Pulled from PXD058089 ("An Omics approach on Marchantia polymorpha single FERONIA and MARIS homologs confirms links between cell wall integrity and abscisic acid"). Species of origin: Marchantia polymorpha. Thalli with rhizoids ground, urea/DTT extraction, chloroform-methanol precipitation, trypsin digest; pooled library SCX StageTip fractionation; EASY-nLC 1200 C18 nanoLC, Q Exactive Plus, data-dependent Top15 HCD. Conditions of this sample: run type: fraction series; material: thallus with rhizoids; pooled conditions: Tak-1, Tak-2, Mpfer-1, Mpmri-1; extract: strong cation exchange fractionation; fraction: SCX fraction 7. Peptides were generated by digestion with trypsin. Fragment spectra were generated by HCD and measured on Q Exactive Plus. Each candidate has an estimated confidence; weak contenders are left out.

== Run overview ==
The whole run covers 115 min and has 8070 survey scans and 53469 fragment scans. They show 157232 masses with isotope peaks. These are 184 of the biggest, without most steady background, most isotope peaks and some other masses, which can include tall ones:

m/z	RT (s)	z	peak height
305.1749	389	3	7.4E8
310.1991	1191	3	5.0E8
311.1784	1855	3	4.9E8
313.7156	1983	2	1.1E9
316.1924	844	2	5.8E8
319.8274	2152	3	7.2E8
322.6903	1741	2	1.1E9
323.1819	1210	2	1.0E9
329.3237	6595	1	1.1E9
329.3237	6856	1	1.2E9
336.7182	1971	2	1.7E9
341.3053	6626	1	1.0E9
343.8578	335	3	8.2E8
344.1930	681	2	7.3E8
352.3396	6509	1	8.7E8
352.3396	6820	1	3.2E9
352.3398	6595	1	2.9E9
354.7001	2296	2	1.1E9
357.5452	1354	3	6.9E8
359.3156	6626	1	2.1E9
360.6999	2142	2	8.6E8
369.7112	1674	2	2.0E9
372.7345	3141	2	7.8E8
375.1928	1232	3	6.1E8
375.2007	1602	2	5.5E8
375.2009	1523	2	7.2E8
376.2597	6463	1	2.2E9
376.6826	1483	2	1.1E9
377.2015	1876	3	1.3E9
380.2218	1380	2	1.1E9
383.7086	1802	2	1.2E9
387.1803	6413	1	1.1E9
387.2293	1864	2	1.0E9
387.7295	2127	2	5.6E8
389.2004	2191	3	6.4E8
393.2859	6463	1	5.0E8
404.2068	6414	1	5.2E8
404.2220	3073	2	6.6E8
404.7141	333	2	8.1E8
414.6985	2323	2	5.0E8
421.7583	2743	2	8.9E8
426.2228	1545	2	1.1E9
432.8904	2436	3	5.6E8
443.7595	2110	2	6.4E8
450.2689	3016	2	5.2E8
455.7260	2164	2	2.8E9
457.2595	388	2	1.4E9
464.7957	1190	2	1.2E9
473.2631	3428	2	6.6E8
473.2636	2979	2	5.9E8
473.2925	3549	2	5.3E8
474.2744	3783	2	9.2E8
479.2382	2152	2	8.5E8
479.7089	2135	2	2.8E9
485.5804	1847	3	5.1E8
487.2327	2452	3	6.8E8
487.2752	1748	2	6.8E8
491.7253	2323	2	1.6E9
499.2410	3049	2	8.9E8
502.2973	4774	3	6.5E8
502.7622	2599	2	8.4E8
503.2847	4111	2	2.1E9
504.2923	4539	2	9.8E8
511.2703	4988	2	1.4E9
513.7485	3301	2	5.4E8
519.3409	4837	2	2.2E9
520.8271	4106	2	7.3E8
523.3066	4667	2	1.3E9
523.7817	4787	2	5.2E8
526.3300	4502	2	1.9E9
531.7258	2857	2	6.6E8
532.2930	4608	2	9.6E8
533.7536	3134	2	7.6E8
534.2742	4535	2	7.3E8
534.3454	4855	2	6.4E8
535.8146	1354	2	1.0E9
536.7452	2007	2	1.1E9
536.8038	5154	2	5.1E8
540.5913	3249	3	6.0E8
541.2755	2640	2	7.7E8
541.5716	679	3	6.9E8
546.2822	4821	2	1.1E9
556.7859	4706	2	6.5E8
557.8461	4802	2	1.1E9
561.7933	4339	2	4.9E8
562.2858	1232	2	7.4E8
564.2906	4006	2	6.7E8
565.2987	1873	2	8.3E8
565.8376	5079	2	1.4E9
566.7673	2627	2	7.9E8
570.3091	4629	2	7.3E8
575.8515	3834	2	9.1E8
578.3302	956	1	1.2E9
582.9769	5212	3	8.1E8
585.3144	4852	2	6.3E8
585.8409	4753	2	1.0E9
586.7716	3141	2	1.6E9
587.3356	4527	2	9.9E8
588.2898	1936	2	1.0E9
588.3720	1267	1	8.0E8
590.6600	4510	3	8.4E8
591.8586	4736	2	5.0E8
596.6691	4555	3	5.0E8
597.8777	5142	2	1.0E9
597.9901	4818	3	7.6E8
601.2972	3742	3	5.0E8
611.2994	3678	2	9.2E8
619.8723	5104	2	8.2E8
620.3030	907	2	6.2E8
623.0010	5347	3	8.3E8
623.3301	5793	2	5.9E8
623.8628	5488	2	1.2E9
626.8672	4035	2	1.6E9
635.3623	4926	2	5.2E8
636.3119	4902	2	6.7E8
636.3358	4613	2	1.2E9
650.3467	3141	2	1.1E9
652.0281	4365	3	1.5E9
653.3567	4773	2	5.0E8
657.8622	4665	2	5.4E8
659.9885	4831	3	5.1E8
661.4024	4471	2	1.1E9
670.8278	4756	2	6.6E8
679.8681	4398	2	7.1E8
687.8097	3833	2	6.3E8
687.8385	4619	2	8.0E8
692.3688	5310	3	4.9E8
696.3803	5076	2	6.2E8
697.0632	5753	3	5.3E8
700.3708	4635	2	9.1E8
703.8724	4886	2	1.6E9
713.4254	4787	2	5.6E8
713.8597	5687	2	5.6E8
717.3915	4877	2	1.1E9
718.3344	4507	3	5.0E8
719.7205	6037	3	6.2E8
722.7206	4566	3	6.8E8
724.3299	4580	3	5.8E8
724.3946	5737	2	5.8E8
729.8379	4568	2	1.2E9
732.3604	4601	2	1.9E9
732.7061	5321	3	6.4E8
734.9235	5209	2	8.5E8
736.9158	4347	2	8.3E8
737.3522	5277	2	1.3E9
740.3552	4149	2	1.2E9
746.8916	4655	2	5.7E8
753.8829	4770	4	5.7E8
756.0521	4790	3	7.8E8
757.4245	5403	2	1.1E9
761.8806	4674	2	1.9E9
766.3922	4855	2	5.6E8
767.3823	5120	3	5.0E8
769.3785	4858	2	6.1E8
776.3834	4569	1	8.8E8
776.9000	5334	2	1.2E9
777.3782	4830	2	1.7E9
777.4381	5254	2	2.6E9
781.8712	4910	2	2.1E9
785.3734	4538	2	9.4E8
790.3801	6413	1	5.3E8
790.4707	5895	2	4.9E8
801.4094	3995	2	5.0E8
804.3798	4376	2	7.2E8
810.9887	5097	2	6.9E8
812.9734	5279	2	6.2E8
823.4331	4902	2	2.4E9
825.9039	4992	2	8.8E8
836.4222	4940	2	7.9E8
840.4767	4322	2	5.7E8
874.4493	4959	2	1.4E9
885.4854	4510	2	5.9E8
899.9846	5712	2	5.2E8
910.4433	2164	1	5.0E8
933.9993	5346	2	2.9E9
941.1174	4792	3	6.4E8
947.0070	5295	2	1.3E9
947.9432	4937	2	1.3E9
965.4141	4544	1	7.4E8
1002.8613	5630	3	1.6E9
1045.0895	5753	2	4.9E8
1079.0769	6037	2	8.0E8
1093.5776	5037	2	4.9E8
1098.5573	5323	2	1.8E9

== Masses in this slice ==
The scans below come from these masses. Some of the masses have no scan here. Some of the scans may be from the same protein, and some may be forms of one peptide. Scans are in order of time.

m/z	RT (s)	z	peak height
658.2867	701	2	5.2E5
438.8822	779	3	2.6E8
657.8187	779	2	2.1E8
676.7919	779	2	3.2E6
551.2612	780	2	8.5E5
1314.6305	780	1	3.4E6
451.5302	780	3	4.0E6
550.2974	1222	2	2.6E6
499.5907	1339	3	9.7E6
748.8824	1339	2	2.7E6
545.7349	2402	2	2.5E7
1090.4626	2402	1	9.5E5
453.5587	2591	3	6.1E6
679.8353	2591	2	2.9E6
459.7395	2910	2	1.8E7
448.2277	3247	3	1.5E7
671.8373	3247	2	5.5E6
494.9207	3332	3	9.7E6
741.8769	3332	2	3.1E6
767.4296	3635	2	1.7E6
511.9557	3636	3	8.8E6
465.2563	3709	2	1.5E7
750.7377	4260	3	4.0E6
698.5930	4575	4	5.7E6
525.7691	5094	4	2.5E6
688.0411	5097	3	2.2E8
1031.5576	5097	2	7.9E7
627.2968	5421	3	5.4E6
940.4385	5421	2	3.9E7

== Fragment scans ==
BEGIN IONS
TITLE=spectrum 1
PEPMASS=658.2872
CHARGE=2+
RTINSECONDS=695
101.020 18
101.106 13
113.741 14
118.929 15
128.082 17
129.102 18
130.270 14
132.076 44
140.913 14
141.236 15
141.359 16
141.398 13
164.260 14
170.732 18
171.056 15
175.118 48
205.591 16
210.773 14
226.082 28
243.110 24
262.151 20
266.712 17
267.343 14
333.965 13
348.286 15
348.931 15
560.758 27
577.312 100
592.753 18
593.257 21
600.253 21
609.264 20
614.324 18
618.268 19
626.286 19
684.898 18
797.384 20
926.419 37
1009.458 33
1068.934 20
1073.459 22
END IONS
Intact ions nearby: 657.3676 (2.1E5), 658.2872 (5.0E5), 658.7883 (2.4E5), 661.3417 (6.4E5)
Assignments: 175.118 [y1], 797.384 [y6], 926.419 [y7], 1073.459 [y8], 243.110 [b2], 1009.458 [y8-CH4SO], 592.753 [y9-NH3^2], 226.082 [b2-NH3], 626.286 [prec-CH4SO^2], 593.257 [y9-NH3^2 iso1]
Proposed sequence: NQM[+15.9949]EENEHLR (confidence 0.65)

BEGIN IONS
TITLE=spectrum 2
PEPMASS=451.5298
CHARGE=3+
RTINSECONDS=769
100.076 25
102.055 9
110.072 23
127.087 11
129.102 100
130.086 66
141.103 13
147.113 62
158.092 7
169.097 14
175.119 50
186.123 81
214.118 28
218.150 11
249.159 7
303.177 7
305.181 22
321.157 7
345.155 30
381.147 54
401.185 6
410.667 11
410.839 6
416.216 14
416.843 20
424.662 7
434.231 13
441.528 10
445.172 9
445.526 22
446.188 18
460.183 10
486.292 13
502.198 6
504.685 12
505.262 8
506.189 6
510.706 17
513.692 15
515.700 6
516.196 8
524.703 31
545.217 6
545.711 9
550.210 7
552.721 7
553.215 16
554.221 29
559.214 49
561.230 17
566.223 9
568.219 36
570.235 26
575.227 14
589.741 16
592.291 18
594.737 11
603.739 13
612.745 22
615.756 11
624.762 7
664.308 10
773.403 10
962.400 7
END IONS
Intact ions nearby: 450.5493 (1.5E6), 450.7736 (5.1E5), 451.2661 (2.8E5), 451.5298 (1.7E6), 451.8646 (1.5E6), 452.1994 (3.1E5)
Assignments: 147.113 [y1], 218.150 [y2], 305.181 [y3], 505.262 [y5], 592.291 [y6], 513.692 [y10^2], 570.235 [y11^2], 214.118 [b2], 381.147 [b7^2], 424.662 [b8^2], 460.183 [b9^2], 524.703 [b10^2], 568.219 [b11^2], 603.739 [b12^2], 129.102 [y1-H2O], 130.086 [y1-NH3], 416.216 [y4-H2O], 504.685 [y10-H2O^2], 561.230 [y11-H2O^2], 515.700 [b10-H2O^2], 559.214 [b11-H2O^2], 594.737 [b12-H2O^2], 186.123 [a2], 445.526 [prec-H2O^3], 102.055 [imm E], 110.072 [imm H]
Proposed sequence: NVIHGSDSAESAK with a calcium ion in place of two protons (+37.947 Da); the site is not settled (confidence 0.90)

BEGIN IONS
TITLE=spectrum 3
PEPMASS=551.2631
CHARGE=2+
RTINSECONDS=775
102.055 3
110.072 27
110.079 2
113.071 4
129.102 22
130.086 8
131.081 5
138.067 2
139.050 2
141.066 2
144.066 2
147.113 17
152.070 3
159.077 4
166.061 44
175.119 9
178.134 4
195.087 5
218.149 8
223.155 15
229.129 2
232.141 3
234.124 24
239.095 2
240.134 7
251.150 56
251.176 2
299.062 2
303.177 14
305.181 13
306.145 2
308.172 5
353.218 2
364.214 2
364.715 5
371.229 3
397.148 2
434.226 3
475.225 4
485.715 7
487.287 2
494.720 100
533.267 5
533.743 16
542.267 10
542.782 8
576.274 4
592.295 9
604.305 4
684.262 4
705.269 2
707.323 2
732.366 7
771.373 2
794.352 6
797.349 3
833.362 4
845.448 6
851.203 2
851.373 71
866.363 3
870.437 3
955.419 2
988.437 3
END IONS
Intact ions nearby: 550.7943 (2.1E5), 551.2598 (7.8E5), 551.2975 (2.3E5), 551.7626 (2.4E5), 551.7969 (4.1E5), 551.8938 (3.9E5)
Compared with scan 2, the neutral mass is about 251.06 Da lighter. The two peak together, so the shorter may have broken off the longer in the ion source. Recurring here: that scan's y1, y2, y3 and y6.
Assignments: 147.113 [y1], 218.149 [y2], 305.181 [y3], 434.226 [y4], 592.295 [y6], 707.323 [y7], 794.352 [y8], 851.373 [y9], 988.437 [y10], 494.720 [y10^2], 251.150 [b2], 308.172 [b3], 797.349 [b8], 955.419 [b10], 129.102 [y1-H2O], 130.086 [y1-NH3], 833.362 [y9-H2O], 485.715 [y10-H2O^2], 866.363 [b9-H2O], 223.155 [a2], 131.081 [SA-CO internal], 141.066 [SA-H2O internal], 159.077 [SA internal], 195.087 [HG internal], 397.148 [HGSD internal], 102.055 [imm E], 110.072 [imm H]
Proposed sequence: IHGSDSAESAK (confidence 0.99)

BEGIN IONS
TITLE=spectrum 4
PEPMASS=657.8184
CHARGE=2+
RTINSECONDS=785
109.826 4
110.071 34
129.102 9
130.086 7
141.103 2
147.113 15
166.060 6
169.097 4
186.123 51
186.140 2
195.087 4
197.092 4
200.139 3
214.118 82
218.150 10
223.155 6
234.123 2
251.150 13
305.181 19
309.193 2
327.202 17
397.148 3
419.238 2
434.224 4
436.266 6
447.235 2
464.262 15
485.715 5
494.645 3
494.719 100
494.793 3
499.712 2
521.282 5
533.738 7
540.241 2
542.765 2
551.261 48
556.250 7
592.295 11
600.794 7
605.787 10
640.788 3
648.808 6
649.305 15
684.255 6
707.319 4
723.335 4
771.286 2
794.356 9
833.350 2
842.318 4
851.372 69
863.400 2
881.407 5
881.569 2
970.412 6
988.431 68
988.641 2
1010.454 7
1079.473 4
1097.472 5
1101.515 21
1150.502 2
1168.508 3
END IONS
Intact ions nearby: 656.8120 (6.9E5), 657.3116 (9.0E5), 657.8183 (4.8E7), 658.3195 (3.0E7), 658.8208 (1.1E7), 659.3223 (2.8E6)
Compared with scan 2, this peptide measures about 37.95 Da lighter. Shared peaks include that scan's b2, y1, y2, y3 and y6. Shifted by that mass, divided by the ion's charge: that scan's y10^2 to 494.719, y11^2 to 551.261.
Assignments: 147.113 [y1], 218.150 [y2], 305.181 [y3], 434.224 [y4], 592.295 [y6], 707.319 [y7], 794.356 [y8], 851.372 [y9], 988.431 [y10], 494.719 [y10^2], 1101.515 [y11], 551.261 [y11^2], 600.794 [y12^2], 214.118 [b2], 327.202 [b3], 464.262 [b4], 521.282 [b5], 723.335 [b7], 881.407 [b9], 1010.454 [b10], 129.102 [y1-H2O], 130.086 [y1-NH3], 200.139 [y2-H2O], 970.412 [y10-H2O], 485.715 [y10-H2O^2], 197.092 [b2-NH3], 309.193 [b3-H2O], 447.235 [b4-NH3], 863.400 [b9-H2O], 1079.473 [b11-H2O], 540.241 [b11-H2O^2], 1150.502 [b12-H2O], 186.123 [a2], 436.266 [a4], 648.808 [prec-H2O^2], 649.305 [prec-NH3^2], 195.087 [HG internal], 223.155 [IH-CO internal], 251.150 [IH internal], 397.148 [HGSD internal], 110.071 [imm H]
Proposed sequence: NVIHGSDSAESAK (confidence 0.99)

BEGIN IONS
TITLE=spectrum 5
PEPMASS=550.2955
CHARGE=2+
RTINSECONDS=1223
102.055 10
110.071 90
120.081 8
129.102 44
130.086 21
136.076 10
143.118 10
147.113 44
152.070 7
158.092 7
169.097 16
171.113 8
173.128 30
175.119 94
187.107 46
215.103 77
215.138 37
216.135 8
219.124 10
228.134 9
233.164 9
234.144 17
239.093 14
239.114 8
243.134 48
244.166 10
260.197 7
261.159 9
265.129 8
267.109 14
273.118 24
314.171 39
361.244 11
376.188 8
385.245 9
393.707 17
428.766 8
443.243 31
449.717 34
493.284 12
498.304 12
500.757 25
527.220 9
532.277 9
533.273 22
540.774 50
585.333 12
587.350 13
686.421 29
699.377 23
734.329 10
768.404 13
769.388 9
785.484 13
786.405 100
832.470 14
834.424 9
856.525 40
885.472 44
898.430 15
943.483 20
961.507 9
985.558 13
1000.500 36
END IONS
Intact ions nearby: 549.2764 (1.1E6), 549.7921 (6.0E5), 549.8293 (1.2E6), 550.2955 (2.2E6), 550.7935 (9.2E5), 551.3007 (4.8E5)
Assignments: 147.113 [y1], 260.197 [y2], 361.244 [y3], 498.304 [y4], 585.333 [y5], 699.377 [y6], 786.405 [y7], 393.707 [y7^2], 885.472 [y8], 443.243 [y8^2], 1000.500 [y9], 500.757 [y9^2], 215.103 [b2], 314.171 [b3], 129.102 [y1-H2O], 130.086 [y1-NH3], 768.404 [y7-H2O], 769.388 [y7-NH3], 187.107 [a2], 215.138 [TL internal], 239.114 [HT internal], 110.071 [imm H]
Proposed sequence: VDVSNSHTLK (confidence 0.90)

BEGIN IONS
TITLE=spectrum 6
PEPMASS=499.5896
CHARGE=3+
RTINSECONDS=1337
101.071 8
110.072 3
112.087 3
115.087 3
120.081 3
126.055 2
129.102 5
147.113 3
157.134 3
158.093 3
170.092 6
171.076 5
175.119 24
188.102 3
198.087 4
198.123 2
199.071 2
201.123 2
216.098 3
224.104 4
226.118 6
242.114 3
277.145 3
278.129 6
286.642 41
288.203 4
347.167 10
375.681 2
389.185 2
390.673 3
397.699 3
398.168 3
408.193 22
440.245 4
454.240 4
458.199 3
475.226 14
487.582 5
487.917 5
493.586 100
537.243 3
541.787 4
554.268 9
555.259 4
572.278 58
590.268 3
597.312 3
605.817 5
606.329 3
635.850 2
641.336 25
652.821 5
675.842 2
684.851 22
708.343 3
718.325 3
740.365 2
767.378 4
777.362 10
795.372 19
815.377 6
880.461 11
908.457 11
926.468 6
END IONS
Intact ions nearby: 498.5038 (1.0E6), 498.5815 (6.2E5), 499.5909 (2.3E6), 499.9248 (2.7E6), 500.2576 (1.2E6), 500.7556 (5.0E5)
Assignments: 175.119 [y1], 347.167 [y3], 475.226 [y4], 572.278 [y5], 286.642 [y5^2], 926.468 [y9], 541.787 [y10^2], 605.817 [y11^2], 641.336 [y12^2], 684.851 [y13^2], 216.098 [b2], 158.093 [y1-NH3], 458.199 [y4-NH3], 278.129 [y5-NH3^2], 675.842 [y13-H2O^2], 198.087 [b2-H2O], 199.071 [b2-NH3], 398.168 [b4-NH3], 554.268 [b5-NH3], 277.145 [b5-H2O^2], 708.343 [b7-NH3], 795.372 [b8-NH3], 397.699 [b8-H2O^2], 908.457 [b9-NH3], 454.240 [b9-H2O^2], 652.821 [b13-H2O^2], 101.071 [a1], 188.102 [a2], 493.586 [prec-H2O^3], 198.123 [PQ-CO internal], 201.123 [SL internal], 224.104 [PGS-H2O internal], 226.118 [PQ internal], 242.114 [PGS internal], 112.087 [imm R-NH3]
Proposed sequence: QSAQRPGSLPQGDR (confidence 0.99)

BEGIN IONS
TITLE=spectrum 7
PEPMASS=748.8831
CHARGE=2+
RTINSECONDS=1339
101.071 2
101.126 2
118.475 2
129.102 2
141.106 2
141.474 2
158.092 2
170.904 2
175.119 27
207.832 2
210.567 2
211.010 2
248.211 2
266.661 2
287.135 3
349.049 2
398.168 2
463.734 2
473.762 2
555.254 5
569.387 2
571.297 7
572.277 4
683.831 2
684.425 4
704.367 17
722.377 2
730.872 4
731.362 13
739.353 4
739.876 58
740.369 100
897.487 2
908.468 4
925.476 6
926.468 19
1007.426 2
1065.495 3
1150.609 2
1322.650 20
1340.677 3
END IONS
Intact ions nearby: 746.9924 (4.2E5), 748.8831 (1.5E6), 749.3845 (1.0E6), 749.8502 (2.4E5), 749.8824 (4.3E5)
Same neutral mass as scan 6, in a different charge state and at about the same time. Shared peaks include scan 6's y1, y5 and y9.
Assignments: 175.119 [y1], 572.277 [y5], 926.468 [y9], 463.734 [y9^2], 287.135 [b3], 571.297 [b5], 925.476 [b9], 1150.609 [b11], 1322.650 [b13], 158.092 [y1-NH3], 555.254 [y5-NH3], 398.168 [b4-NH3], 908.468 [b9-NH3], 101.071 [a1], 897.487 [a9], 739.876 [prec-H2O^2], 740.369 [prec-NH3^2]
Proposed sequence: QSAQRPGSLPQGDR (confidence 0.90)

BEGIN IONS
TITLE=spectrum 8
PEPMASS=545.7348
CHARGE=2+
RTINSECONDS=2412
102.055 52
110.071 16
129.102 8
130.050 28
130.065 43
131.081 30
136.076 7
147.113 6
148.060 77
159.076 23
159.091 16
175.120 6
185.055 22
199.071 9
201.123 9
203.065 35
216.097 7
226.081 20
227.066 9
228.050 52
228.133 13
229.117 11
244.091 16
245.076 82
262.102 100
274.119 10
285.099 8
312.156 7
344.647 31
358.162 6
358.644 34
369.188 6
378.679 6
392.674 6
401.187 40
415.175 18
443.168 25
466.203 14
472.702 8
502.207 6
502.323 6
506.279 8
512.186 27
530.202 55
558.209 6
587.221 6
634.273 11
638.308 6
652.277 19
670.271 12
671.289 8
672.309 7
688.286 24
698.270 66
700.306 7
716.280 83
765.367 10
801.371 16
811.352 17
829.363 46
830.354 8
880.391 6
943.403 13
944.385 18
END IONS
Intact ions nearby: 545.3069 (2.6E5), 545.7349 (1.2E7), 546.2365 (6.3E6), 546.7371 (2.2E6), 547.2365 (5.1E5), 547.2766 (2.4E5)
Assignments: 148.060 [y1], 262.102 [y2], 159.076 [b2], 443.168 [b4], 530.202 [b5], 716.280 [b6], 358.644 [b6^2], 829.363 [b7], 943.403 [b8], 130.050 [y1-H2O], 244.091 [y2-H2O], 245.076 [y2-NH3], 358.162 [y3-NH3], 466.203 [b5-CH4SO], 512.186 [b5-H2O], 652.277 [b6-CH4SO], 698.270 [b6-H2O], 765.367 [b7-CH4SO], 811.352 [b7-H2O], 131.081 [a2], 415.175 [a4], 502.207 [a5], 688.286 [a6], 801.371 [a7], 228.133 [IN internal], 274.119 [SW internal], 285.099 [M[+15.9949]H internal], 558.209 [M[+15.9949]HSW internal], 102.055 [imm E], 110.071 [imm H], 159.091 [imm W]
Proposed sequence: SAM[+15.9949]HSWINE (confidence 0.99)

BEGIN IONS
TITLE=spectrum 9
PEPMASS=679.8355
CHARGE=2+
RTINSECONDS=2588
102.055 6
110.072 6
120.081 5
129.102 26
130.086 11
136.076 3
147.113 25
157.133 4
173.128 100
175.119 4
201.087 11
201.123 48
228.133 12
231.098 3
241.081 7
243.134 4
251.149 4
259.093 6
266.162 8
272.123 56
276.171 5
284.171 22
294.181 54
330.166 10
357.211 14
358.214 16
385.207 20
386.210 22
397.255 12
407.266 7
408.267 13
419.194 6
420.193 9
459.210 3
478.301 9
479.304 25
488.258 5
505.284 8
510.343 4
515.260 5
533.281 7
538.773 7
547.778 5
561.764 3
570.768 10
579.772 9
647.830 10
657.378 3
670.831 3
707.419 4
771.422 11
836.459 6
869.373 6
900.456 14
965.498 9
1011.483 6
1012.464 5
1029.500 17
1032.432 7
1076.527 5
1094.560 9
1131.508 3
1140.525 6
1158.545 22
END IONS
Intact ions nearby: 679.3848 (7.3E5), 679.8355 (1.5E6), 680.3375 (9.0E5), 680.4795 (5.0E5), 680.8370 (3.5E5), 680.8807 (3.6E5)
Assignments: 147.113 [y1], 284.171 [y2], 397.255 [y3], 510.343 [y4], 657.378 [y5], 771.422 [y6], 386.210 [y6^2], 900.456 [y7], 1029.500 [y8], 515.260 [y8^2], 1158.545 [y9], 579.772 [y9^2], 201.123 [b2], 330.166 [b3], 459.210 [b4], 129.102 [y1-H2O], 130.086 [y1-NH3], 266.162 [y2-H2O], 707.419 [y6-CH4SO], 836.459 [y7-CH4SO], 965.498 [y8-CH4SO], 1011.483 [y8-H2O], 1012.464 [y8-NH3], 1140.525 [y9-H2O], 547.778 [y9-CH4SO^2], 570.768 [y9-H2O^2], 173.128 [a2], 670.831 [prec-H2O^2], 231.098 [EE-CO internal], 241.081 [EE-H2O internal], 243.134 [LE internal], 251.149 [LH internal], 259.093 [EE internal], 102.055 [imm E], 110.072 [imm H]
Proposed sequence: SLEEENM[+15.9949]ILHK (confidence 0.99)

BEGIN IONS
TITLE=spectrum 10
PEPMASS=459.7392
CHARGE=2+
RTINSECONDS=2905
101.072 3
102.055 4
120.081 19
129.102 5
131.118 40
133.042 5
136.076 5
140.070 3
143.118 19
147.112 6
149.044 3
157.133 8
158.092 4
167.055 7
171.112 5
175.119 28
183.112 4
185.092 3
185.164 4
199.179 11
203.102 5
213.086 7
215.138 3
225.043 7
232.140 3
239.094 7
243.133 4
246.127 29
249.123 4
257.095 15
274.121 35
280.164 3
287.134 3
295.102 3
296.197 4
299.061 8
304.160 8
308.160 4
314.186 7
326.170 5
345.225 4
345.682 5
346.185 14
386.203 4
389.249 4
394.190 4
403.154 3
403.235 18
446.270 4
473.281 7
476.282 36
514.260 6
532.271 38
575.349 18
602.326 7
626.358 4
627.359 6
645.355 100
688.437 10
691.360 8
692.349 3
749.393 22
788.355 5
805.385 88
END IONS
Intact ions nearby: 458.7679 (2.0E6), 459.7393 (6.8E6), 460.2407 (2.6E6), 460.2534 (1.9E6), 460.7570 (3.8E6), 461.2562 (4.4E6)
Assignments: 175.119 [y1], 304.160 [y2], 532.271 [y4], 645.355 [y5], 805.385 [y6], 274.121 [b2], 158.092 [y1-NH3], 287.134 [y2-NH3], 386.203 [y3-NH3], 514.260 [y4-H2O], 788.355 [y6-NH3], 394.190 [y6-H2O^2], 246.127 [a2], 215.138 [LE-CO internal], 243.133 [LE internal], 102.055 [imm E], 133.042 [imm C(cam)]
Proposed sequence: IC[+57.0215]LEVER (confidence 0.95)

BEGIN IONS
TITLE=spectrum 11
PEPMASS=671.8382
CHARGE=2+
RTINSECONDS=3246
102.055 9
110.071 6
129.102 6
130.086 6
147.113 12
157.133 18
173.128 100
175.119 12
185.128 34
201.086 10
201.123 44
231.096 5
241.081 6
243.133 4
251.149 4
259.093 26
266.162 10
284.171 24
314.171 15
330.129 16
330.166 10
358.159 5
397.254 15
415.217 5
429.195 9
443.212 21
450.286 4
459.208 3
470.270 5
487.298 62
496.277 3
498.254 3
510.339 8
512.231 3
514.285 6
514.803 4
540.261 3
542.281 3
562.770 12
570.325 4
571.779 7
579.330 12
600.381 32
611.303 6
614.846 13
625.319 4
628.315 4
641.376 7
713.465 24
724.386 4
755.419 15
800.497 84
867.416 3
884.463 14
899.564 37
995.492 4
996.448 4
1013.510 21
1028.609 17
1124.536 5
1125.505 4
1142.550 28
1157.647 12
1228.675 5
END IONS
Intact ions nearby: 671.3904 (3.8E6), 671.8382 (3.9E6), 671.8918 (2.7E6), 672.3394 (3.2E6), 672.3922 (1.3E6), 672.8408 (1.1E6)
Compared with scan 9, the neutral mass is about 15.99 Da lighter. The peaks in common include that scan's b2, b3, b4, y1, y2, y3 and y4. Shifted by that mass: scan 9's y5 to 641.376, y6 to 755.419, y7 to 884.463, y8 to 1013.510, y9 to 1142.550.
Assignments: 147.113 [y1], 284.171 [y2], 397.254 [y3], 510.339 [y4], 641.376 [y5], 755.419 [y6], 884.463 [y7], 1013.510 [y8], 1142.550 [y9], 571.779 [y9^2], 628.315 [y10^2], 201.123 [b2], 330.166 [b3], 459.208 [b4], 129.102 [y1-H2O], 130.086 [y1-NH3], 266.162 [y2-H2O], 995.492 [y8-H2O], 498.254 [y8-H2O^2], 1124.536 [y9-H2O], 562.770 [y9-H2O^2], 173.128 [a2], 102.055 [imm E], 110.071 [imm H]
Proposed sequence: SLEEENMILHK (confidence 0.99)
Likely interfering peptide: IAEEVSIIPSKR [z=2] - 175.119 [y1], 185.128 [b2], 314.171 [b3], 443.212 [b4], 487.298 [y4], 542.281 [b5], 600.381 [y5], 713.465 [y6], 800.497 [y7], 899.564 [y8], 1028.609 [y9], 1157.647 [y10]

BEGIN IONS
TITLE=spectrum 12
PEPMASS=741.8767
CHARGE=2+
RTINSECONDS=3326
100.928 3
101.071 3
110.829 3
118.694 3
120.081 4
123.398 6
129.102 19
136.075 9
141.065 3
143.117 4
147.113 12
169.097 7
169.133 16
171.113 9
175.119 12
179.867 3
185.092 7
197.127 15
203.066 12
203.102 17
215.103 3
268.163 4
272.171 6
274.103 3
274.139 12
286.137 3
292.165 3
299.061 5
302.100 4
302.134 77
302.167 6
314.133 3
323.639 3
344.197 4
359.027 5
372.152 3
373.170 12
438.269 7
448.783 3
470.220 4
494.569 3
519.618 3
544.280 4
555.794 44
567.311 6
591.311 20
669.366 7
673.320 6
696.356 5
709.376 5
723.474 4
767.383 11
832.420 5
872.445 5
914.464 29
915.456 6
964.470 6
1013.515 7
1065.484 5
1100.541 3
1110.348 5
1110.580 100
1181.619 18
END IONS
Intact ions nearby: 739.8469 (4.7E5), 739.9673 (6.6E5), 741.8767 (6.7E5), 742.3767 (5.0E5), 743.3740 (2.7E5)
Assignments: 147.113 [y1], 438.269 [y3], 567.311 [y4], 696.356 [y5], 767.383 [y6], 914.464 [y7], 1013.515 [y8], 1110.580 [y9], 555.794 [y9^2], 1181.619 [y10], 591.311 [y10^2], 203.066 [b2], 302.134 [b3], 373.170 [b4], 470.220 [b5], 129.102 [y1-H2O], 274.139 [a3], 143.117 [VA-CO internal], 169.097 [AP internal], 169.133 [PV-CO internal], 171.113 [VA internal], 197.127 [PV internal], 215.103 [DV internal], 268.163 [VAP internal], 286.137 [DVA internal], 292.165 [YK internal], 344.197 [PVF internal], 673.320 [PVFAEE internal], 120.081 [imm F], 136.075 [imm Y]
Proposed sequence: SDVAPVFAEEYKK (confidence 0.99)

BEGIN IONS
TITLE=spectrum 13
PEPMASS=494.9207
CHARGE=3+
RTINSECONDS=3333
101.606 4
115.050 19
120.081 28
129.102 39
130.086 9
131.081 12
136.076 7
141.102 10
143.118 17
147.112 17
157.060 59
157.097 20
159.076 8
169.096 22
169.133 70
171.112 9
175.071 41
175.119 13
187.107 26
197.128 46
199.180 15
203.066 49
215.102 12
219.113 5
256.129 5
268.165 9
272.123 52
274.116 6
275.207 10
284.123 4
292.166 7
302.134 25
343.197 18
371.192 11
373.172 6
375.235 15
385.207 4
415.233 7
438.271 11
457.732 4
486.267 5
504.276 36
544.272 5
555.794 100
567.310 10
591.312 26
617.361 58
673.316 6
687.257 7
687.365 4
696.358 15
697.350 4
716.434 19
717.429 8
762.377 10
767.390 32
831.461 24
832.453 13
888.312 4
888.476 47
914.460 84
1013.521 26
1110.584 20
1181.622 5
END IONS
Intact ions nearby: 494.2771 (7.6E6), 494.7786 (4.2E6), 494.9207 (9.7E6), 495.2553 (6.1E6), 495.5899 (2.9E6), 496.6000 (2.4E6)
The same neutral mass as scan 12, in a different charge state and at about the same time. Shared peaks include that scan's y5, y6, y7, y8, y9, y9^2, y10 and y10^2.
Assignments: 147.112 [y1], 275.207 [y2], 438.271 [y3], 567.310 [y4], 696.358 [y5], 767.390 [y6], 914.460 [y7], 457.732 [y7^2], 1013.521 [y8], 1110.584 [y9], 555.794 [y9^2], 1181.622 [y10], 591.312 [y10^2], 203.066 [b2], 302.134 [b3], 373.172 [b4], 129.102 [y1-H2O], 130.086 [y1-NH3], 284.123 [b3-H2O], 175.071 [a2], 268.165 [VAP internal], 415.233 [APVF internal], 544.272 [PVFAE internal], 673.316 [PVFAEE internal], 120.081 [imm F], 136.076 [imm Y]
Proposed sequence: SDVAPVFAEEYKK (confidence 0.99)
Likely interfering peptide: VGDVIESIR [z=2] - 157.097 [b2], 175.119 [y1], 272.123 [b3], 371.192 [b4], 375.235 [y3], 504.276 [y4], 617.361 [y5], 831.461 [y7], 888.476 [y8]

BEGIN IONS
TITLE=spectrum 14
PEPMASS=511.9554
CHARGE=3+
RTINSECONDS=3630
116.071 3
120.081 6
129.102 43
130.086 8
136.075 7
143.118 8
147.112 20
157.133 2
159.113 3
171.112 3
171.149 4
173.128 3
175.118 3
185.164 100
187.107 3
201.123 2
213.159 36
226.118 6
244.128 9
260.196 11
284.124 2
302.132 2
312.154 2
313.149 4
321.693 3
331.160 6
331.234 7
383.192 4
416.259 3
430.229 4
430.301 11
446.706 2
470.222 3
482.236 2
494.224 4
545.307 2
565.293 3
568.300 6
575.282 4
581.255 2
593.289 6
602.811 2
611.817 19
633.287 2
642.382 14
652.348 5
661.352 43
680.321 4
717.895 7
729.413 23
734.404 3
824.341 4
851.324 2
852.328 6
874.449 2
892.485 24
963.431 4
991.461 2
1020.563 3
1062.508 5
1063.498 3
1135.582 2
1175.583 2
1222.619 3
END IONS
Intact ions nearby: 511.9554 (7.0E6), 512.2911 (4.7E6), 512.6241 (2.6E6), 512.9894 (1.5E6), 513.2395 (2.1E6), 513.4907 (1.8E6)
Assignments: 147.112 [y1], 260.196 [y2], 331.234 [y3], 430.301 [y4], 729.413 [y7], 1020.563 [y9], 1135.582 [y10], 568.300 [y10^2], 1222.619 [y11], 611.817 [y11^2], 661.352 [y12^2], 717.895 [y13^2], 213.159 [b2], 642.382 [b6], 321.693 [b6^2], 892.485 [b8], 129.102 [y1-H2O], 130.086 [y1-NH3], 602.811 [y11-H2O^2], 652.348 [y12-H2O^2], 185.164 [a2], 143.118 [VA-CO internal], 159.113 [VS-CO internal], 171.112 [VA internal], 187.107 [VS internal], 244.128 [DK internal], 284.124 [VSD-H2O internal], 302.132 [VSD internal], 312.154 [PDV internal], 313.149 [SDK-H2O internal], 331.160 [SDK internal], 383.192 [PDVA internal], 430.229 [VSDK internal], 494.224 [SDKY internal], 136.075 [imm Y]
Proposed sequence: VIVSDKYSPDVAIK (confidence 0.99)

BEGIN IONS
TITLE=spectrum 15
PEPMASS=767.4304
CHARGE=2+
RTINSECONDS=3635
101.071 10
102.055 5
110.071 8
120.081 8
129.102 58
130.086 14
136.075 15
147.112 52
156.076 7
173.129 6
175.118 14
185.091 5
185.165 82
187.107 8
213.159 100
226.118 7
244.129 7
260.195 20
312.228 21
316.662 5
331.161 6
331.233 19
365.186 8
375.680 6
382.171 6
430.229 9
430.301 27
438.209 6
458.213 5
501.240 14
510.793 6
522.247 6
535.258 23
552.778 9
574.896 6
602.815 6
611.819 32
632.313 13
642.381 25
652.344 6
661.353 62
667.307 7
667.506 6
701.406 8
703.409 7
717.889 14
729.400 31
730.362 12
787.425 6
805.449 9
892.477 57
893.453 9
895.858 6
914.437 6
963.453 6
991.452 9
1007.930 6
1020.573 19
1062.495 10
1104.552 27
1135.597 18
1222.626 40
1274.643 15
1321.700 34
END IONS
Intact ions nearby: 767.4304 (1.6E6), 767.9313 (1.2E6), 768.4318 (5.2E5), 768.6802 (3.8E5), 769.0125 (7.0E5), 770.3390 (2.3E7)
Same neutral mass as scan 14, in a different charge state and at about the same time. The peaks in common include that scan's y3, y4, y9, y10, y11, y11^2, y12^2 and y13^2.
Assignments: 147.112 [y1], 260.195 [y2], 331.233 [y3], 430.301 [y4], 1020.573 [y9], 510.793 [y9^2], 1135.597 [y10], 1222.626 [y11], 611.819 [y11^2], 1321.700 [y12], 661.353 [y12^2], 717.889 [y13^2], 213.159 [b2], 312.228 [b3], 642.381 [b6], 805.449 [b7], 892.477 [b8], 1104.552 [b10], 552.778 [b10^2], 1274.643 [b12], 129.102 [y1-H2O], 130.086 [y1-NH3], 602.815 [y11-H2O^2], 652.344 [y12-H2O^2], 787.425 [b7-H2O], 185.165 [a2], 185.091 [SP internal], 187.107 [VS internal], 244.129 [DK internal], 331.161 [SDK internal], 430.229 [VSDK internal], 136.075 [imm Y]
Proposed sequence: VIVSDKYSPDVAIK (confidence 0.99)

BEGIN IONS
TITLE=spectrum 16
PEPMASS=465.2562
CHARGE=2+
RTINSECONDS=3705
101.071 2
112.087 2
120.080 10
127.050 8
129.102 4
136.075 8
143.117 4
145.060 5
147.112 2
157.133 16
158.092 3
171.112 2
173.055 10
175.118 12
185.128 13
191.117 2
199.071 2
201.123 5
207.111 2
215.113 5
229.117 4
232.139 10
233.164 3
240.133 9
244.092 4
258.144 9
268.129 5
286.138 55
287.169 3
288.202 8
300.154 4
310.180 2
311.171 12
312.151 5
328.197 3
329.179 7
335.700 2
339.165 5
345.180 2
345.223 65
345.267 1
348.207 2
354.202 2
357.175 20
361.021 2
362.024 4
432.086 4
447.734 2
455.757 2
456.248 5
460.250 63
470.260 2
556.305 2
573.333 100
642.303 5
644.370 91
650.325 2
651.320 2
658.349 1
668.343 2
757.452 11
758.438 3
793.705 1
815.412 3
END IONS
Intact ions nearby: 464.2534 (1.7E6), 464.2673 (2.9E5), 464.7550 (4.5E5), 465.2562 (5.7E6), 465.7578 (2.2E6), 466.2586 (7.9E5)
Assignments: 175.118 [y1], 232.139 [y2], 345.223 [y3], 460.250 [y4], 573.333 [y5], 287.169 [y5^2], 644.370 [y6], 757.452 [y7], 173.055 [b2], 286.138 [b3], 357.175 [b4], 470.260 [b5], 158.092 [y1-NH3], 215.113 [y2-NH3], 328.197 [y3-NH3], 556.305 [y5-NH3], 268.129 [b3-H2O], 339.165 [b4-H2O], 145.060 [a2], 258.144 [a3], 329.179 [a4], 456.248 [prec-H2O^2], 143.117 [IG-CO internal], 157.133 [LA-CO internal], 171.112 [IG internal], 185.128 [LA internal], 201.123 [DL-CO internal], 229.117 [DL internal], 300.154 [DLA internal], 112.087 [imm R-NH3]
Proposed sequence: GDLAIDIGR (confidence 0.99)

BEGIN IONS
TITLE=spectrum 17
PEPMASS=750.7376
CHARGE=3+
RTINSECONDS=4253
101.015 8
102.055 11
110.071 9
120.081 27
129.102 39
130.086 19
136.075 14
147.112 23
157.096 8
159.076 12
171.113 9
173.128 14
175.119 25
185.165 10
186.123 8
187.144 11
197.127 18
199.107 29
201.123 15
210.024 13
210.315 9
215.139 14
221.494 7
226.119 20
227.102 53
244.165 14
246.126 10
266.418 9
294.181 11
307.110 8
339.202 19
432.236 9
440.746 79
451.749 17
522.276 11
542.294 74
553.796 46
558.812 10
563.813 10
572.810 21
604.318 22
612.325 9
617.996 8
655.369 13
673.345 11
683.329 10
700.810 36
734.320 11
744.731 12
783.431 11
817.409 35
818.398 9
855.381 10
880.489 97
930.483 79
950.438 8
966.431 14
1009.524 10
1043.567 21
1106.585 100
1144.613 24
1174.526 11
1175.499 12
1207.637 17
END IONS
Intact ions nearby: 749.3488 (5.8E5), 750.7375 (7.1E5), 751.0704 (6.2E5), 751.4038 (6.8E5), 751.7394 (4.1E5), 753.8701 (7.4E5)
Assignments: 147.112 [y1], 244.165 [y2], 542.294 [y5], 655.369 [y6], 783.431 [y7], 880.489 [y8], 440.746 [y8^2], 1009.524 [y9], 1106.585 [y10], 553.796 [y10^2], 1207.637 [y11], 604.318 [y11^2], 159.076 [b2], 673.345 [b7], 817.409 [b9], 930.483 [b10], 1043.567 [b11], 1144.613 [b12], 572.810 [b12^2], 129.102 [y1-H2O], 130.086 [y1-NH3], 157.096 [y3-H2O^2], 432.236 [y8-NH3^2], 563.813 [b12-H2O^2], 612.325 [b13-H2O^2], 744.731 [prec-H2O^3], 171.113 [GI internal], 186.123 [GK internal], 187.144 [LT-CO internal], 197.127 [LT-H2O internal], 199.107 [TP internal], 215.139 [LT internal], 226.119 [PQ internal], 227.102 [PE internal], 339.202 [PQI internal], 102.055 [imm E]
Proposed sequence: TGSGKLESGILTPEPQIPNSPK (confidence 0.99)

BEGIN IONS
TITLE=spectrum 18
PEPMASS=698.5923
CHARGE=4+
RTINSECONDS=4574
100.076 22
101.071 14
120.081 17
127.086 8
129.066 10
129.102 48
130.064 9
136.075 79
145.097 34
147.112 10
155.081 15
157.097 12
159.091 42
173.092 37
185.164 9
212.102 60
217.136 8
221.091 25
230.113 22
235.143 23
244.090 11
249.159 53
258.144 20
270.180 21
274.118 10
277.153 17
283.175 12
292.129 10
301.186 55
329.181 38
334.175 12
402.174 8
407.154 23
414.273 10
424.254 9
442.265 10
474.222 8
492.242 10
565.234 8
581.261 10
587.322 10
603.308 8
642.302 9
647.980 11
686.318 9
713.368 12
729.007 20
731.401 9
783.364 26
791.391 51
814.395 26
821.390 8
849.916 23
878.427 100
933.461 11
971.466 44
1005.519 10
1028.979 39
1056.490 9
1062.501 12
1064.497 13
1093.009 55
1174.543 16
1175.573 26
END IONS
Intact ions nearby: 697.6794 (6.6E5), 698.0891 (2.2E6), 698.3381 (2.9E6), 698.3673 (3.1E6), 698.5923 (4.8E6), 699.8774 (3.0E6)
Assignments: 147.112 [y1], 603.308 [y5], 731.401 [y6], 933.461 [y8], 1062.501 [y9], 713.368 [y12^2], 814.395 [y14^2], 849.916 [y15^2], 878.427 [y16^2], 971.466 [y17^2], 647.980 [y17^3], 1028.979 [y18^2], 686.318 [y18^3], 1064.497 [y19^2], 1093.009 [y20^2], 729.007 [y20^3], 1174.543 [y21^2], 783.364 [y21^3], 173.092 [b2], 230.113 [b3], 329.181 [b4], 442.265 [b5], 129.102 [y1-H2O], 258.144 [y2-NH3], 155.081 [b2-H2O], 212.102 [b3-H2O], 424.254 [b5-H2O], 587.322 [b6-H2O], 145.097 [a2], 301.186 [a4], 414.273 [a5], 129.066 [GA internal], 157.097 [GV internal], 221.091 [YG internal], 244.090 [GAD internal], 249.159 [LY-CO internal], 270.180 [GVL internal], 277.153 [LY internal], 292.129 [YGA internal], 334.175 [LYG internal], 402.174 [WGAS internal], 407.154 [YGAD internal], 101.071 [imm Q], 136.075 [imm Y], 159.091 [imm W]
Proposed sequence: ATGVLYGADWGASDHILESDKEAQQK selected as M+2 (confidence 0.99)

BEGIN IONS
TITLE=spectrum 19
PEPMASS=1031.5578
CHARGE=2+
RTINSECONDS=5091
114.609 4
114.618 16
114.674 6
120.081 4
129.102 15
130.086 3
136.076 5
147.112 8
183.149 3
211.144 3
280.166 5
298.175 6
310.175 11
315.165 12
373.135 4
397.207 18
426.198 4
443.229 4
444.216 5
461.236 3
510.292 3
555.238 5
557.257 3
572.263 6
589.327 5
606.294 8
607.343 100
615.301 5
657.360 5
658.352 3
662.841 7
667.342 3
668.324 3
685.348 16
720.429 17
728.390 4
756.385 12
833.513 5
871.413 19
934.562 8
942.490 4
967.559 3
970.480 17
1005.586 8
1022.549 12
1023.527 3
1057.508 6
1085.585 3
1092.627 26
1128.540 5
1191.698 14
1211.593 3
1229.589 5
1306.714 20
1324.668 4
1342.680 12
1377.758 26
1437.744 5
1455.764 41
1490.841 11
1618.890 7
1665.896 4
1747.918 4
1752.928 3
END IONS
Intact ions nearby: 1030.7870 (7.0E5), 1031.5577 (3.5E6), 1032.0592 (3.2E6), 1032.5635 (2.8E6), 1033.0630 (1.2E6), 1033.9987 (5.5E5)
Assignments: 147.112 [y1], 310.175 [y2], 397.207 [y3], 510.292 [y4], 607.343 [y5], 720.429 [y6], 833.513 [y7], 934.562 [y8], 1005.586 [y9], 1092.627 [y10], 1191.698 [y11], 1306.714 [y12], 1377.758 [y13], 1490.841 [y14], 1618.890 [y15], 1747.918 [y16], 315.165 [b3], 572.263 [b5], 685.348 [b6], 756.385 [b7], 871.413 [b8], 970.480 [b9], 1057.508 [b10], 1128.540 [b11], 1229.589 [b12], 615.301 [b12^2], 1342.680 [b13], 1455.764 [b14], 728.390 [b14^2], 1665.896 [b16], 1752.928 [b17], 129.102 [y1-H2O], 130.086 [y1-NH3], 589.327 [y5-H2O], 426.198 [b4-H2O], 555.238 [b5-NH3], 667.342 [b6-H2O], 668.324 [b6-NH3], 1211.593 [b12-H2O], 606.294 [b12-H2O^2], 1324.668 [b13-H2O], 662.841 [b13-H2O^2], 1437.744 [b14-H2O], 942.490 [a9], 1022.549 [prec-H2O^2], 183.149 [LP-CO internal], 211.144 [LP internal], 280.166 [PLS-H2O internal], 298.175 [PLS internal], 373.135 [DEQ internal], 461.236 [PLSY internal], 136.076 [imm Y]
Proposed sequence: KADEQLADVSATLLPLSYK (confidence 0.99)

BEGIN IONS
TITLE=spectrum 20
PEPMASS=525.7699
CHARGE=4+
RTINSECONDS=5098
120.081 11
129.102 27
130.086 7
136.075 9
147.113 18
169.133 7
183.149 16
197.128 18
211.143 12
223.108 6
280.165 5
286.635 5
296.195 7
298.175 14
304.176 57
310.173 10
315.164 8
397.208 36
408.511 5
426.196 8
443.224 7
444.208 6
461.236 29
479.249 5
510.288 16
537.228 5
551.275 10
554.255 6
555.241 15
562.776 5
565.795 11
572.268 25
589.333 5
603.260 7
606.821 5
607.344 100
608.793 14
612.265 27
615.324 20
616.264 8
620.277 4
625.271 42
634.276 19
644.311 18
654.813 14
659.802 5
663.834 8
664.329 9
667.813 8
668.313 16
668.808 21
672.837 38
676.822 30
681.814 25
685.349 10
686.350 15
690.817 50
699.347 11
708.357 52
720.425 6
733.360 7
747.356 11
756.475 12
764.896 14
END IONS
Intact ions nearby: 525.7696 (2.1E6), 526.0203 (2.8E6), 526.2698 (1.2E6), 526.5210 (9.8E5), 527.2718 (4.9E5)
Assignments: none made
Proposed sequence: unknown

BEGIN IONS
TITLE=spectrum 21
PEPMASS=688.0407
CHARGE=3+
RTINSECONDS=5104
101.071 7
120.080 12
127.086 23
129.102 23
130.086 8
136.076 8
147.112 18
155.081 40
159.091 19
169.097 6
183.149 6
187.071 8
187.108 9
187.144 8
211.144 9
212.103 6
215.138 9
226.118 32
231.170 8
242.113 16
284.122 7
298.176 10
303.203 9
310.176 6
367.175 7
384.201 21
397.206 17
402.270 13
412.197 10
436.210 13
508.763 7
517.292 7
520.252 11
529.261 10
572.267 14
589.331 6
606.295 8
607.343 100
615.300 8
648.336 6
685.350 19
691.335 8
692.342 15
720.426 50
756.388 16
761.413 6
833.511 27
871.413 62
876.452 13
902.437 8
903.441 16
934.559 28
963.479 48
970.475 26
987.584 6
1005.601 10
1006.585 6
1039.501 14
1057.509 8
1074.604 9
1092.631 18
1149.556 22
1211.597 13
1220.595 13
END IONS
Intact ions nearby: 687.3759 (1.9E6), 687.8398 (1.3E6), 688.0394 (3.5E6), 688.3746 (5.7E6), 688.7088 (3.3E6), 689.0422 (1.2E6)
Same neutral mass as scan 19, at another charge and at about the same time. Recurring here: scan 19's y2, y3, y5, y6, y7, y8, y9 and y10.
Assignments: 147.112 [y1], 310.176 [y2], 397.206 [y3], 607.343 [y5], 720.426 [y6], 833.511 [y7], 934.559 [y8], 1005.601 [y9], 1092.631 [y10], 572.267 [b5], 685.350 [b6], 756.388 [b7], 871.413 [b8], 436.210 [b8^2], 970.475 [b9], 1057.509 [b10], 529.261 [b10^2], 615.300 [b12^2], 129.102 [y1-H2O], 130.086 [y1-NH3], 589.331 [y5-H2O], 987.584 [y9-H2O], 1039.501 [b10-H2O], 520.252 [b10-H2O^2], 1211.597 [b12-H2O], 606.295 [b12-H2O^2], 169.097 [VS-H2O internal], 183.149 [LP-CO internal], 187.071 [AD internal], 187.108 [VS internal], 187.144 [TL-CO internal], 211.144 [LP internal], 215.138 [TL internal], 298.176 [PLS internal], 101.071 [imm Q], 136.076 [imm Y]
Proposed sequence: KADEQLADVSATLLPLSYK (confidence 0.99)

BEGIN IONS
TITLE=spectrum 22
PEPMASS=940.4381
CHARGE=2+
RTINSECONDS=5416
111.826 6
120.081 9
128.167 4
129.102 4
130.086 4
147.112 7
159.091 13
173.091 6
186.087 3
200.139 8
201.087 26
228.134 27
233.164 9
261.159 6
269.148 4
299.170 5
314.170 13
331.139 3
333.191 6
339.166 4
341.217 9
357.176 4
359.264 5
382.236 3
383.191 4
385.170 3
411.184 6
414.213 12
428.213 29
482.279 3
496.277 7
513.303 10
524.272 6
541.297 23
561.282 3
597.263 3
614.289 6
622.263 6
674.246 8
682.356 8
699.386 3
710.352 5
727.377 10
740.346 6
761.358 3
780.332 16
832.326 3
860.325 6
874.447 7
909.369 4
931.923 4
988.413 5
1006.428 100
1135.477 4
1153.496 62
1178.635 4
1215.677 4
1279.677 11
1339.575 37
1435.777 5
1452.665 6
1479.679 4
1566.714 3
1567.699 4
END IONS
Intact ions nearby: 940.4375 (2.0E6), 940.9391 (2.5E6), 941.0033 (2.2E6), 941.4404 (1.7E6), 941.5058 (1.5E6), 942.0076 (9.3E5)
Assignments: 147.112 [y1], 333.191 [y2], 622.263 [y4], 780.332 [y6], 909.369 [y7], 1006.428 [y8], 1153.496 [y9], 1339.575 [y10], 1452.665 [y11], 1566.714 [y12], 201.087 [b2], 314.170 [b3], 428.213 [b4], 541.297 [b5], 727.377 [b6], 874.447 [b7], 129.102 [y1-H2O], 130.086 [y1-NH3], 988.413 [y8-H2O], 1135.477 [y9-H2O], 411.184 [b4-NH3], 524.272 [b5-NH3], 710.352 [b6-NH3], 173.091 [a2], 513.303 [a5], 931.923 [prec-NH3^2], 200.139 [IN-CO internal], 228.134 [IN internal], 339.166 [EIN-H2O internal], 341.217 [INL internal], 357.176 [EIN internal], 385.170 [PEGT internal], 414.213 [NLW internal], 561.282 [NLWF internal], 674.246 [PEGTC[+57.0215]E internal], 120.081 [imm F], 159.091 [imm W]
Proposed sequence: AEINLWFPEGTC[+57.0215]EWK (confidence 0.99)

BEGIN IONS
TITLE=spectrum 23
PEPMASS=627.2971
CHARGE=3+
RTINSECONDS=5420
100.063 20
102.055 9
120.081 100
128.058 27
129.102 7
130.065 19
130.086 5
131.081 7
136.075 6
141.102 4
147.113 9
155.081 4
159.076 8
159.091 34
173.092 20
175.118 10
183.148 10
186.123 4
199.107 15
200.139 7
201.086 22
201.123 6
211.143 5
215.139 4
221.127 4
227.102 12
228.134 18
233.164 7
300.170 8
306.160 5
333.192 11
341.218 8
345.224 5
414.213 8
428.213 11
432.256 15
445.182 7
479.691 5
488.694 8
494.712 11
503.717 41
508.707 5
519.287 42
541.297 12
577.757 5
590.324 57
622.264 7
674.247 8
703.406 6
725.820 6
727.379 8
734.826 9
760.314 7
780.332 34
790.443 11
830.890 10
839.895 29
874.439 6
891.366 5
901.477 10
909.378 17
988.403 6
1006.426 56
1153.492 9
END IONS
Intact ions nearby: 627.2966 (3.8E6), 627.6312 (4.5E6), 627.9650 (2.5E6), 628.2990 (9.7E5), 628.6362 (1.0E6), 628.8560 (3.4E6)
Same neutral mass as scan 22, at another charge and at about the same time. Shared peaks include that scan's b7, y1, y2, y4, y6, y7, y8 and y9.
Assignments: 147.113 [y1], 333.192 [y2], 622.264 [y4], 780.332 [y6], 909.378 [y7], 1006.426 [y8], 503.717 [y8^2], 1153.492 [y9], 201.086 [b2], 428.213 [b4], 541.297 [b5], 727.379 [b6], 874.439 [b7], 129.102 [y1-H2O], 130.086 [y1-NH3], 891.366 [y7-H2O], 494.712 [y8-H2O^2], 173.092 [a2], 131.081 [GT-CO internal], 159.076 [GT internal], 199.107 [PE-CO internal], 200.139 [IN-CO internal], 227.102 [PE internal], 228.134 [IN internal], 300.170 [LW internal], 341.218 [INL internal], 414.213 [NLW internal], 674.247 [PEGTC[+57.0215]E internal], 102.055 [imm E], 120.081 [imm F], 159.091 [imm W]
Proposed sequence: AEINLWFPEGTC[+57.0215]EWK (confidence 0.99)

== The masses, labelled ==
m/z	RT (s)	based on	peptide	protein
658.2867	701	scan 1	NQM[+15.9949]EENEHLR (uncertain)	AIR9-like A9 domain-containing protein (A0AAF6AXQ5), if the peptide is right
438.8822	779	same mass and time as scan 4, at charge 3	NVIHGSDSAESAK	nucleoside-diphosphate kinase (A0AAF6AQ45)
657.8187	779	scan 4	NVIHGSDSAESAK	nucleoside-diphosphate kinase (A0AAF6AQ45)
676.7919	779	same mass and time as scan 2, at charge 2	NVIHGSDSAESAK + a calcium ion in place of two protons (+37.947 Da) (site open)	nucleoside-diphosphate kinase (A0AAF6AQ45)
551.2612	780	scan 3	IHGSDSAESAK	nucleoside-diphosphate kinase (A0AAF6AQ45)
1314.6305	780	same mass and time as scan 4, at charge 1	NVIHGSDSAESAK	nucleoside-diphosphate kinase (A0AAF6AQ45)
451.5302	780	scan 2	NVIHGSDSAESAK + a calcium ion in place of two protons (+37.947 Da) (site open)	nucleoside-diphosphate kinase (A0AAF6AQ45)
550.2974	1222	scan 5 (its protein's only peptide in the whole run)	VDVSNSHTLK	Agglutinin domain-containing protein (A0AAF6BNQ7) (rests on one peptide)
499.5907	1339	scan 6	QSAQRPGSLPQGDR	AIR9-like A9 domain-containing protein (A0AAF6AXQ5)
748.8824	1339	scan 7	QSAQRPGSLPQGDR	AIR9-like A9 domain-containing protein (A0AAF6AXQ5)
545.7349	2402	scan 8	SAM[+15.9949]HSWINE	nucleoside-diphosphate kinase (A0AAF6AQ45)
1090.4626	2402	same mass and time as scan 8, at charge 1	SAM[+15.9949]HSWINE	nucleoside-diphosphate kinase (A0AAF6AQ45)
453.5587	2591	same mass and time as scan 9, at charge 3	SLEEENM[+15.9949]ILHK	AIR9-like A9 domain-containing protein (A0AAF6AXQ5)
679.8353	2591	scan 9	SLEEENM[+15.9949]ILHK	AIR9-like A9 domain-containing protein (A0AAF6AXQ5)
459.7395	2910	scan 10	IC[+57.0215]LEVER	UspA domain-containing protein (A0A176VGL5)
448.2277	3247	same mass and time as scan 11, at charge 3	SLEEENMILHK	AIR9-like A9 domain-containing protein (A0AAF6AXQ5)
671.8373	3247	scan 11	SLEEENMILHK	AIR9-like A9 domain-containing protein (A0AAF6AXQ5)
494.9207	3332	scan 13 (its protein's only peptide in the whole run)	SDVAPVFAEEYKK	Uncharacterized protein (A0A176W377) (rests on one peptide)
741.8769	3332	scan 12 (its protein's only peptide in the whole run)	SDVAPVFAEEYKK	Uncharacterized protein (A0A176W377) (rests on one peptide)
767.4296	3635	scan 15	VIVSDKYSPDVAIK	AIR9-like A9 domain-containing protein (A0AAF6AXQ5)
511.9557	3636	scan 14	VIVSDKYSPDVAIK	AIR9-like A9 domain-containing protein (A0AAF6AXQ5)
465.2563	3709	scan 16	GDLAIDIGR	nucleoside-diphosphate kinase (A0AAF6AQ45)
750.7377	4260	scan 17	TGSGKLESGILTPEPQIPNSPK	UspA domain-containing protein (A0A176VGL5)
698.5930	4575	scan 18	ATGVLYGADWGASDHILESDKEAQQK selected as M+2	UspA domain-containing protein (A0A176VGL5)
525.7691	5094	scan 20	unassigned	-
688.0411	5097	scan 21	KADEQLADVSATLLPLSYK	Ribosomal protein L13a (A0A176VC95)
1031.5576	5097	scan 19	KADEQLADVSATLLPLSYK	Ribosomal protein L13a (A0A176VC95)
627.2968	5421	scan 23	AEINLWFPEGTC[+57.0215]EWK	nucleoside-diphosphate kinase (A0AAF6AQ45)
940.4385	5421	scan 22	AEINLWFPEGTC[+57.0215]EWK	nucleoside-diphosphate kinase (A0AAF6AQ45)

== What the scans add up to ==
- Scans 2, 3, 4, 8, 16, 22 and 23: 5 peptides of nucleoside-diphosphate kinase (Mp_1g14450, A0AAF6AQ45). These scans cover residues 104-149 of its 149 residues.
- Scans 6, 7, 9, 11, 14 and 15: 3 peptides of AIR9-like A9 domain-containing protein (Mp_3g05520, A0AAF6AXQ5). These scans cover residues 147-160, 308-318 and 743-756 of its 815 residues. Scan 1 may belong here too.
- Scans 10, 17 and 18: 3 peptides of UspA domain-containing protein (AXG93_2584s1430, A0A176VGL5). These scans cover residues 48-73, 114-120 and 191-212 of its 253 residues.